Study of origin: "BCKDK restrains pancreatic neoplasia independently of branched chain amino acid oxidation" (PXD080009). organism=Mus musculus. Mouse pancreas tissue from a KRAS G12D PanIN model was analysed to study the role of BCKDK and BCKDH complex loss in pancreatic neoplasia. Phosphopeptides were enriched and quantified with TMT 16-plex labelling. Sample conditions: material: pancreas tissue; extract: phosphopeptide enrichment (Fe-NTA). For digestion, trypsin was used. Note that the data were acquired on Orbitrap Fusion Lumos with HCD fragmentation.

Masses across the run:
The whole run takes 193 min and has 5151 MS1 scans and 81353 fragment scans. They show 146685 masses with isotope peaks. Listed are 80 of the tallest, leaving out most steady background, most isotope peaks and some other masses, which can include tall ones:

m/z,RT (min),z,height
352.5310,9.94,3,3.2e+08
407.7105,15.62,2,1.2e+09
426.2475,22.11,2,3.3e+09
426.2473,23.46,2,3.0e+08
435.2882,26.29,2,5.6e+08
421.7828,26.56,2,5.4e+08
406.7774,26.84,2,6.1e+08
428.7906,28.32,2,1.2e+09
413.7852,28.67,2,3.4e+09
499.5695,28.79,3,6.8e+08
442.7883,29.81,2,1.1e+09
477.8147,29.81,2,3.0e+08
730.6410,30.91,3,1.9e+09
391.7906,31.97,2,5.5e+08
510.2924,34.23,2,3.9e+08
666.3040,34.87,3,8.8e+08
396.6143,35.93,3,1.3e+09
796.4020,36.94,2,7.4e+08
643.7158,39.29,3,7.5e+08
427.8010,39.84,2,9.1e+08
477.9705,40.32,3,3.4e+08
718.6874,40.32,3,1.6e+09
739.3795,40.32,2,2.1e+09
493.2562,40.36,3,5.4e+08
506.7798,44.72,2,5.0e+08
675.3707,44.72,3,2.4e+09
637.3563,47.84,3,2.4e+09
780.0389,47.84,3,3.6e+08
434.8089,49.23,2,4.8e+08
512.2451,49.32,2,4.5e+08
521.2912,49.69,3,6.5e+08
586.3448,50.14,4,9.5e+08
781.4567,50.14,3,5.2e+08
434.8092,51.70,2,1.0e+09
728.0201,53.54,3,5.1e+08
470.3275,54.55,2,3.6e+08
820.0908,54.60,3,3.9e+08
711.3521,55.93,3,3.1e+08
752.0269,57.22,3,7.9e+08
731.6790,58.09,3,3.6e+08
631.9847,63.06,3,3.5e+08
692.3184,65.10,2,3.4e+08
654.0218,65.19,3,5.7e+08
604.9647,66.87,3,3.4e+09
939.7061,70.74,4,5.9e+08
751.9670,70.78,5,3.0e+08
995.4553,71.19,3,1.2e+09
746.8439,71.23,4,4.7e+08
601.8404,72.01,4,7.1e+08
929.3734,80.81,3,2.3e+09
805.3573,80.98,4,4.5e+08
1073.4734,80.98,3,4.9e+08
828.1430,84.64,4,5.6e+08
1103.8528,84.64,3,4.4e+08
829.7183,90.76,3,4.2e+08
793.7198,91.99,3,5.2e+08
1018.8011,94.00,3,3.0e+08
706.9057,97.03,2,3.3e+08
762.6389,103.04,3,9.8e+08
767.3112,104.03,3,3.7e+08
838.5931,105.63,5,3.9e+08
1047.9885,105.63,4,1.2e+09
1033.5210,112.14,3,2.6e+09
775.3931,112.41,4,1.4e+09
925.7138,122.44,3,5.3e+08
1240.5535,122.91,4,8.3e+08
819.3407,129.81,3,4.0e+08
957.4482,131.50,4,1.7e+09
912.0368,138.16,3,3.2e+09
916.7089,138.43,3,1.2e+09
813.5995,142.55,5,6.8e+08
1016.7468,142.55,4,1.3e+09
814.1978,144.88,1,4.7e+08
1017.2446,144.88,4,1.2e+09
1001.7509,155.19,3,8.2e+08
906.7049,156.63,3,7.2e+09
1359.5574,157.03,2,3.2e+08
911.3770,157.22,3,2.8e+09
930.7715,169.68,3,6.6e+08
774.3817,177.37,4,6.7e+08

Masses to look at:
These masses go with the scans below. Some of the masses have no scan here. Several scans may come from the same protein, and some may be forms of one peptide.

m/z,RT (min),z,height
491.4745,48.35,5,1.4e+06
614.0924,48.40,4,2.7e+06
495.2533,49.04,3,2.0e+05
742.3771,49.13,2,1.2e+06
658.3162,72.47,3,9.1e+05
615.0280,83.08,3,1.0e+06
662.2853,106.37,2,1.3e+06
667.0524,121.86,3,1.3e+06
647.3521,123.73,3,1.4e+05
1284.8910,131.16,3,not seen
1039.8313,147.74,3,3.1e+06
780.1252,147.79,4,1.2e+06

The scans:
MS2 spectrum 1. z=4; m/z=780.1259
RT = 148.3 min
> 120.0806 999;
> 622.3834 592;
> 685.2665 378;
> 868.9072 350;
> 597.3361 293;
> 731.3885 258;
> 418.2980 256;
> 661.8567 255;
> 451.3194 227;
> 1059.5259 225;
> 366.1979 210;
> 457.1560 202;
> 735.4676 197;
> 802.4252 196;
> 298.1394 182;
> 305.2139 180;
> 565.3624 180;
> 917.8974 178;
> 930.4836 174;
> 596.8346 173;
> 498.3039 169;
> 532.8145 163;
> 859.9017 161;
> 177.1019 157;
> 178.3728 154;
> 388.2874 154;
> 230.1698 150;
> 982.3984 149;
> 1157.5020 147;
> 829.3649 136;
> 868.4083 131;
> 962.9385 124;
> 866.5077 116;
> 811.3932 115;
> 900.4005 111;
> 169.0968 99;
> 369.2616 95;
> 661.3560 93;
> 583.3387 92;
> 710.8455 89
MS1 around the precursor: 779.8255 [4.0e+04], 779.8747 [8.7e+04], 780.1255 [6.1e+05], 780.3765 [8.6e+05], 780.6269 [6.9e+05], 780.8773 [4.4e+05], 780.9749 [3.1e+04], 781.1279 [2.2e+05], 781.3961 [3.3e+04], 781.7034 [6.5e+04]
Marked peaks: 622.38: y3, 685.27: int PEDDLD, 731.39: b4-98, 418.30: b1, 451.32: y1, 1059.53: b7-98, 457.16: int PEDD, 735.47: y4, 802.43: b5-98, 298.14: int EPA, 305.21: tag ion, 565.36: y2, 930.48: b6-98, 1157.50: b7, 829.36: b4, 866.51: y5, 900.40: b5
Possible peptides:
1) (tmtpro)-IES(ph)DAQEPAEPEDDLDIMLGNK(tmtpro), 99%
Source protein: Eukaryotic translation initiation factor 2 subunit 2 (Eif2s2, Q99L45)

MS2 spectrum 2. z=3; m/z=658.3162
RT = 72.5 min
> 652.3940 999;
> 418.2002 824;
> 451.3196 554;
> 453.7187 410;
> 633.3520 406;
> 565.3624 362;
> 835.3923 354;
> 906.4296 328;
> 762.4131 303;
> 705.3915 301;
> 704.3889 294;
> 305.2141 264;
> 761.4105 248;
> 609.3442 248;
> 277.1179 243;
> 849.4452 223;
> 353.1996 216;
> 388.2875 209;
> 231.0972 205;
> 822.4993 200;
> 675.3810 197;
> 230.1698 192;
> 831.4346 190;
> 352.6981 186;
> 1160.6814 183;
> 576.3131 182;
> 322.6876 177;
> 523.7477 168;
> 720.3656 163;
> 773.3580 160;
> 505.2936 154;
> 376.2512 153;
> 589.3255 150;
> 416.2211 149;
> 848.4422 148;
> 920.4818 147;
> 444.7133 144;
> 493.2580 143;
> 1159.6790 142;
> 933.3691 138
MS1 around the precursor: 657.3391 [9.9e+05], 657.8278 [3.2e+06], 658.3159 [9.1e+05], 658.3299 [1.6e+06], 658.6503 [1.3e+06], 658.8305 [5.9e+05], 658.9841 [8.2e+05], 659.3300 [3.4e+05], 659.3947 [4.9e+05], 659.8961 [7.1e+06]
Marked peaks: 652.39: y3, 451.32: y1, 565.36: y2, 835.39: b5-98, 906.43: b6-98, 305.21: tag ion, 822.50: y5, 720.37: b4-98, 589.33: b3-98, 933.37: b5
Possible peptides:
1) (tmtpro)-SQS(ph)MDAM(ox)GLSNK(tmtpro), 50%
2) (tmtpro)-S(ph)QSMDAM(ox)GLSNK(tmtpro), 50%
Same sequence; the site is what is uncertain.
Source protein: Rap1 GTPase-activating protein 1 (Rap1gap, A2ALS5)

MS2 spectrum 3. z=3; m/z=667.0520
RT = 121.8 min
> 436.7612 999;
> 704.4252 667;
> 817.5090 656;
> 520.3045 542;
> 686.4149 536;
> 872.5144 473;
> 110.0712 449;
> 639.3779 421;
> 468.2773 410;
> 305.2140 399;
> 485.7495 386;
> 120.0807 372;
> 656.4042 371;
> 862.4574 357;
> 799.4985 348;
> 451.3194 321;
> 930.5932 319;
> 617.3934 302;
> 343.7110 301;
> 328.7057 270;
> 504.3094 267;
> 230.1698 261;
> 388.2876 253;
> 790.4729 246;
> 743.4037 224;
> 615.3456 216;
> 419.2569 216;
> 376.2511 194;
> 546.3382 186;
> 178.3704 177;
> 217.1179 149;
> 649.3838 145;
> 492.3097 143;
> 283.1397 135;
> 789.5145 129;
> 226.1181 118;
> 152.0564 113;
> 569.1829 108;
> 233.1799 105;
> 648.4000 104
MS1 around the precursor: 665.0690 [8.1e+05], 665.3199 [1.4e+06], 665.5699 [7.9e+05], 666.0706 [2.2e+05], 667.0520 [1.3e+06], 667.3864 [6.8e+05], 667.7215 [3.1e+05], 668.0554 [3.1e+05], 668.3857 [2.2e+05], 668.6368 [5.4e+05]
Marked peaks: 436.76: y6-98^2, 704.43: b5, 817.51: b6, 686.41: b5-18, 872.51: y6-98, 305.21: tag ion, 485.75: y6^2, 799.50: b6-18, 930.59: b7, 617.39: b4, 504.31: b3, 376.25: b1, 217.12: y2, 789.51: a6
Possible peptides:
1) (tmtpro)-AAGISLIVPGK(tmtpro)S(ph)PT, 99%
Source protein: Rap1 GTPase-activating protein 1 (Rap1gap, A2ALS5)

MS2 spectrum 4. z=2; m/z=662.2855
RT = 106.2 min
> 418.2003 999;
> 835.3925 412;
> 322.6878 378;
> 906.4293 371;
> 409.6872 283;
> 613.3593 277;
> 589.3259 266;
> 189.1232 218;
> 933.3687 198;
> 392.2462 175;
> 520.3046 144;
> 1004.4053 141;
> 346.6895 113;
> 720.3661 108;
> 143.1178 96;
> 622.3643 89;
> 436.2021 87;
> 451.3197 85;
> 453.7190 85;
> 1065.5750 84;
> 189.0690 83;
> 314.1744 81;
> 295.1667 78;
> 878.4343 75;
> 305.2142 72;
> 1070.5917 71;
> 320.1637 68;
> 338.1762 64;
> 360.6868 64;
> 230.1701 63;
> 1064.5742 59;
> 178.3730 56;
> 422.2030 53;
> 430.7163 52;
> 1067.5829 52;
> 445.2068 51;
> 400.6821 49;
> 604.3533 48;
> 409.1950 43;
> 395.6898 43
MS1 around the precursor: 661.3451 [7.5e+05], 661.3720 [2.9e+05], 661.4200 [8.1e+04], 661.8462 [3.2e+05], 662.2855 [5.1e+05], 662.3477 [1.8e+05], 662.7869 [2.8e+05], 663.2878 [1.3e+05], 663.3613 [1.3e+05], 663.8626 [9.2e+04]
Marked peaks: 835.39: b5-98, 906.43: b6-98, 589.33: b3-98, 189.12: y2, 933.37: b5, 392.25: b1, 520.30: b2, 1004.41: b6, 720.37: b4-98, 305.21: tag ion, 320.16: y3
Possible peptides:
1) (tmtpro)-SQS(ph)MDAMGL, 99%
Source protein: Rap1 GTPase-activating protein 1 (Rap1gap, A2ALS5)

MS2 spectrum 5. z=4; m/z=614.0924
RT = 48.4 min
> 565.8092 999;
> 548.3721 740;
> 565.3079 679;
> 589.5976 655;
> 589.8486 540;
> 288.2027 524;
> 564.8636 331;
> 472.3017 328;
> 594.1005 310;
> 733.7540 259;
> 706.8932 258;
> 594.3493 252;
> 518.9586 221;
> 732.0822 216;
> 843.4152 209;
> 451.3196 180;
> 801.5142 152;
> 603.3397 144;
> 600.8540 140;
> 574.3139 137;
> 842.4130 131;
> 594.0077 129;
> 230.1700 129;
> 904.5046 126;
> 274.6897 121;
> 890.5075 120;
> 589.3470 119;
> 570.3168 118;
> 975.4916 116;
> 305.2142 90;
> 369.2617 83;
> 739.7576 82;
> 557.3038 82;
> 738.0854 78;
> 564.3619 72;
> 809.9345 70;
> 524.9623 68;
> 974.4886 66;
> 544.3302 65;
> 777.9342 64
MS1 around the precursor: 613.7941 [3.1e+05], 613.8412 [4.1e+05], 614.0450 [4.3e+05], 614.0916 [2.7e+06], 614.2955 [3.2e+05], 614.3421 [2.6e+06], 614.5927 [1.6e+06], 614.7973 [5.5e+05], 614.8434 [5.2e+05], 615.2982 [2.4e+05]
Marked peaks: 548.37: y2, 589.60: parent-98^4, 589.85: parent-98^4 iso1, 472.30: b3-98^2, 706.89: y10^2, 451.32: y1, 801.51: y5, 600.85: y8^2, 904.50: b11-98^2, 274.69: y2^2, 305.21: tag ion, 369.26: b1^2, 809.93: y12-98^2, 777.93: b8-98^2
Possible peptides:
1) (tmtpro)-K(tmtpro)HS(ph)PDRQDGPVPK(tmtpro), 99%
Source protein: G-patch domain and KOW motifs-containing protein (Gpkow, Q56A08)

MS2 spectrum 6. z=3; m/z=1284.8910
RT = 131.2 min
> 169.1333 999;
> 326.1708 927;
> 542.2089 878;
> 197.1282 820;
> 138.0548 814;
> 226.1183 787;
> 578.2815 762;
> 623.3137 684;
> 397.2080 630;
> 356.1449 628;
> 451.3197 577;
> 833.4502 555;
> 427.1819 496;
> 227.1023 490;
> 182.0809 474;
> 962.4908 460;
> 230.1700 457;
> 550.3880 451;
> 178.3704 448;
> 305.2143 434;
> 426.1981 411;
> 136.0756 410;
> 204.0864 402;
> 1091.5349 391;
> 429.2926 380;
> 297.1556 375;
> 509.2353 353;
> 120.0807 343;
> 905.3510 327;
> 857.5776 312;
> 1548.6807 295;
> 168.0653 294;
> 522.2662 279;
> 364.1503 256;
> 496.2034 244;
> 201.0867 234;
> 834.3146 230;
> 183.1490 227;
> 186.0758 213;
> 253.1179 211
Marked peaks: 326.17: int VPE, 542.21: int PEEAD, 578.28: y5, 623.31: b3, 397.21: int EAVP, 356.14: int PEE, 833.45: b5, 427.18: int PEEA, 182.08: y1, 962.49: b6, 305.21: tag ion, 426.20: int EPQA, 136.08: imm. Y, 1091.53: b7, 297.16: int PQA, 1548.68: b12-98, 522.27: b2, 364.15: y3-18, 253.12: y2
Possible peptides:
1) (tmtpro)-GC(cam)TPIEEGSDS(ph)EPQAETVPEEADYEAVPVEAY, 35%
2) (tmtpro)-GC(cam)TPIEEGS(ph)DSEPQAETVPEEADYEAVPVEAY, 25%
3) (tmtpro)-GC(cam)TPIEEGSDSEPQAETVPEEADY(ph)EAVPVEAY, 20%
4) (tmtpro)-GC(cam)TPIEEGSDSEPQAET(ph)VPEEADYEAVPVEAY, 5%
Same sequence; the site is what is uncertain.
Source protein: G-patch domain and KOW motifs-containing protein (Gpkow, Q56A08)

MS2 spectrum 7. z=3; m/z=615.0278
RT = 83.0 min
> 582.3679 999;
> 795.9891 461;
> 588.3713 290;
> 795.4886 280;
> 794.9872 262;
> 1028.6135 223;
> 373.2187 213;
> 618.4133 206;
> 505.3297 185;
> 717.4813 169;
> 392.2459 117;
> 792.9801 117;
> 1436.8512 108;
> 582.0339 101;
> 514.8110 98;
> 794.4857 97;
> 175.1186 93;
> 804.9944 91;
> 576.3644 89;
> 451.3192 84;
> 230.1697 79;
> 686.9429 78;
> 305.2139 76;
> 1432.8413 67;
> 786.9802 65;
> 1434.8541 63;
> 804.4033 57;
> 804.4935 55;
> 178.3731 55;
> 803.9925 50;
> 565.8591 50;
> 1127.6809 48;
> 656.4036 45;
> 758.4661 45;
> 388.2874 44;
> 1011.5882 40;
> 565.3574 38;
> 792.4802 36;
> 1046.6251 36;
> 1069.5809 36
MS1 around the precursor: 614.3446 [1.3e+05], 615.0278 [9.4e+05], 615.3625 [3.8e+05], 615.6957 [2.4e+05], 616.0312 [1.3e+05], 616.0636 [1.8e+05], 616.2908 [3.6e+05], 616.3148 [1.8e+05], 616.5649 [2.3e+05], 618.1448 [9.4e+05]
Marked peaks: 582.37: parent-98^3, 1028.61: y7-98, 373.22: y3, 618.41: b3, 505.33: b2, 717.48: b4, 392.25: b1, 514.81: y7-98^2, 175.12: y1, 686.94: b8-98^2, 305.21: tag ion, 1127.68: y8-98
Possible peptides:
1) (tmtpro)-SLIVPGK(tmtpro)S(ph)PTR, 99%
Source protein: Rap1 GTPase-activating protein 1 (Rap1gap, A2ALS5)

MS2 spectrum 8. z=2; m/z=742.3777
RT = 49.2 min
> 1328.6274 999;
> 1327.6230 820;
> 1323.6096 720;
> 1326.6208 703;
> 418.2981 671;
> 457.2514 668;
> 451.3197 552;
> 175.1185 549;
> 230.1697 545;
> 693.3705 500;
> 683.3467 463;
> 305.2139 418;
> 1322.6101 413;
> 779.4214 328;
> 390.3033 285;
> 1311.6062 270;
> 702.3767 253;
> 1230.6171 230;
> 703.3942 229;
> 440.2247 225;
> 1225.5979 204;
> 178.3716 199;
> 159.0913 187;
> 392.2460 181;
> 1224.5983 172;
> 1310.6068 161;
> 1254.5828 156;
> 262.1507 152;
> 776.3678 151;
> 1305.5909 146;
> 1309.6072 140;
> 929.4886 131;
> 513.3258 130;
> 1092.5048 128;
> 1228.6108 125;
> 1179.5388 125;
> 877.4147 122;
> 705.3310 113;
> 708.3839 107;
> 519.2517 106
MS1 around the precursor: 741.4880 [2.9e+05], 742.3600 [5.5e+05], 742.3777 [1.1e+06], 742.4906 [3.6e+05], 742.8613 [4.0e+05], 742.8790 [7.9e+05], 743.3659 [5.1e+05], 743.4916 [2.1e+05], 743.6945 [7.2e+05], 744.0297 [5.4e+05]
Marked peaks: 175.12: y1, 305.21: tag ion, 779.42: b5, 159.09: imm. W, 392.25: b1, 776.37: y7, 1092.50: y10, 877.41: y8, 705.33: y6, 708.38: b4, 519.25: y5
Possible peptides:
1) (tmtpro)-SSQTAWAGSER, 99%
Source protein: Eukaryotic translation initiation factor 2 subunit 2 (Eif2s2, Q99L45)

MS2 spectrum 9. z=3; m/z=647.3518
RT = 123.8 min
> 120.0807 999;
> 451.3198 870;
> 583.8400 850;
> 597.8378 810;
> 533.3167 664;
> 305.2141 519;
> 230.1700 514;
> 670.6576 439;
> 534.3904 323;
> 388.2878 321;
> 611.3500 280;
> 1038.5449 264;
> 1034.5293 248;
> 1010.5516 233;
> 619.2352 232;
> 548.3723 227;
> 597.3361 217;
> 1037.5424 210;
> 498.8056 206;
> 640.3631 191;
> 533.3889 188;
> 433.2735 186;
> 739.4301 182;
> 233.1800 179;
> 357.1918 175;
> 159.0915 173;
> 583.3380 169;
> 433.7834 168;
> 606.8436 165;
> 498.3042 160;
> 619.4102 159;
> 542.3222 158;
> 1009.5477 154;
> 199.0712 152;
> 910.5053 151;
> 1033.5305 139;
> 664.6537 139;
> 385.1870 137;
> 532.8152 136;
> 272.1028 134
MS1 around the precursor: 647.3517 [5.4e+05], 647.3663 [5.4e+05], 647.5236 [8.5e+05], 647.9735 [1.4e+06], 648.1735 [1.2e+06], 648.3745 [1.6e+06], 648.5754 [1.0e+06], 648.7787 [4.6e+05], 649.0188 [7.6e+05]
Marked peaks: 120.08: imm. F, 451.32: y1, 305.21: tag ion, 611.35: y2, 640.36: b3, 739.43: b4
Possible peptides:
1) (tmtpro)-TSFVNFTDIC(cam)K(tmtpro), 55%
Source protein: Eukaryotic translation initiation factor 2 subunit 2 (Eif2s2, Q99L45), if the peptide is right

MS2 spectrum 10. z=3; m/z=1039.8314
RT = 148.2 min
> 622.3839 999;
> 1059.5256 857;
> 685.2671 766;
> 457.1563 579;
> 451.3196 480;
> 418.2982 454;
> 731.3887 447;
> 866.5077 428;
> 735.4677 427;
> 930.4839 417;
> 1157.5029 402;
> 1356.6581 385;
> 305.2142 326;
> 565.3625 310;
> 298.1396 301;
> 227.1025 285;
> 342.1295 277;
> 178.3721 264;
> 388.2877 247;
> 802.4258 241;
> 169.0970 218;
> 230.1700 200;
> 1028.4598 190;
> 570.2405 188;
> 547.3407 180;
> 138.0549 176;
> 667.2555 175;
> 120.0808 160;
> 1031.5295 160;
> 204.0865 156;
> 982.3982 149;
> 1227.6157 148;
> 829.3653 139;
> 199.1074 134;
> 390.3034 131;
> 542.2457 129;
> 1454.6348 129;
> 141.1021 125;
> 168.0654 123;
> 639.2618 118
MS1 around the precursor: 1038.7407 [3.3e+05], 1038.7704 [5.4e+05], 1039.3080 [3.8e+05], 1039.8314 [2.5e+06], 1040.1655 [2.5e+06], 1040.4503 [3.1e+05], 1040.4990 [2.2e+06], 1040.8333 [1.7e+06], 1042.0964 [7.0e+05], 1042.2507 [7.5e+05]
Same neutral mass as scan 1, in a different charge state and at about the same time. Shared peaks include that scan's b1, b4, b7, y1, y2, y3, y4 and y5.
Marked peaks: 622.38: y3, 1059.53: b7-98, 685.27: int PEDDLD, 457.16: int PEDD, 451.32: y1, 418.30: b1, 731.39: b4-98, 866.51: y5, 735.47: y4, 930.48: b6-98, 1157.50: b7, 1356.66: b10-98, 305.21: tag ion, 565.36: y2, 298.14: int EPA, 227.10: int EP, 342.13: int PED, 802.43: b5-98, 169.10: int PA, 1028.46: b6, 570.24: int PEDDL, 547.34: b2, 1227.62: b9-98, 829.37: b4, 199.11: int EP-28, 390.30: a1, 1454.63: b10, 141.10: int PA-28, 639.26: int PAEPED
Possible peptides:
1) (tmtpro)-IES(ph)DAQEPAEPEDDLDIMLGNK(tmtpro), 99%
Source protein: Eukaryotic translation initiation factor 2 subunit 2 (Eif2s2, Q99L45)

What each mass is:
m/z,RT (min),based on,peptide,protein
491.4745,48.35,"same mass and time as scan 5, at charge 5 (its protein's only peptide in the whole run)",(tmtpro)-K(tmtpro)HS(ph)PDRQDGPVPK(tmtpro),Gpkow (rests on one peptide)
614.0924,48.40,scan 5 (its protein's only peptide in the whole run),(tmtpro)-K(tmtpro)HS(ph)PDRQDGPVPK(tmtpro),Gpkow (rests on one peptide)
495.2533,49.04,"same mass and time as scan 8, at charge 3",(tmtpro)-SSQTAWAGSER,Eif2s2
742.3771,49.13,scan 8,(tmtpro)-SSQTAWAGSER,Eif2s2
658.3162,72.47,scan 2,(tmtpro)-SQS(ph)MDAM(ox)GLSNK(tmtpro) (site uncertain),Rap1gap
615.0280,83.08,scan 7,(tmtpro)-SLIVPGK(tmtpro)S(ph)PTR,Rap1gap
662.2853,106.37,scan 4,(tmtpro)-SQS(ph)MDAMGL,Rap1gap
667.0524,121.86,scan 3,(tmtpro)-AAGISLIVPGK(tmtpro)S(ph)PT,Rap1gap
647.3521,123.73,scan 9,(tmtpro)-TSFVNFTDIC(cam)K(tmtpro) (uncertain),"Eif2s2, if the peptide is right"
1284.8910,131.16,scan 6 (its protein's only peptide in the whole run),(tmtpro)-GC(cam)TPIEEGSDS(ph)EPQAETVPEEADYEAVPVEAY (site uncertain),Gpkow (rests on one peptide)
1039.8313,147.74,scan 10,(tmtpro)-IES(ph)DAQEPAEPEDDLDIMLGNK(tmtpro),Eif2s2
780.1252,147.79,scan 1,(tmtpro)-IES(ph)DAQEPAEPEDDLDIMLGNK(tmtpro),Eif2s2

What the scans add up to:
- Scans 1, 8 and 10: 2 peptides of Eukaryotic translation initiation factor 2 subunit 2 (Eif2s2, Q99L45). These scans cover residues 103-124 and 160-170 of its 331 residues. Scan 9 may belong here too.
- Scans 2, 3, 4 and 7: 4 peptides of Rap1 GTPase-activating protein 1 (Rap1gap, A2ALS5). These scans cover residues 439-450 and 473-487 of its 663 residues.
- Scans 5 and 6: 2 peptides of G-patch domain and KOW motifs-containing protein (Gpkow, Q56A08). These scans cover residues 136-167 and 346-358 of its 488 residues.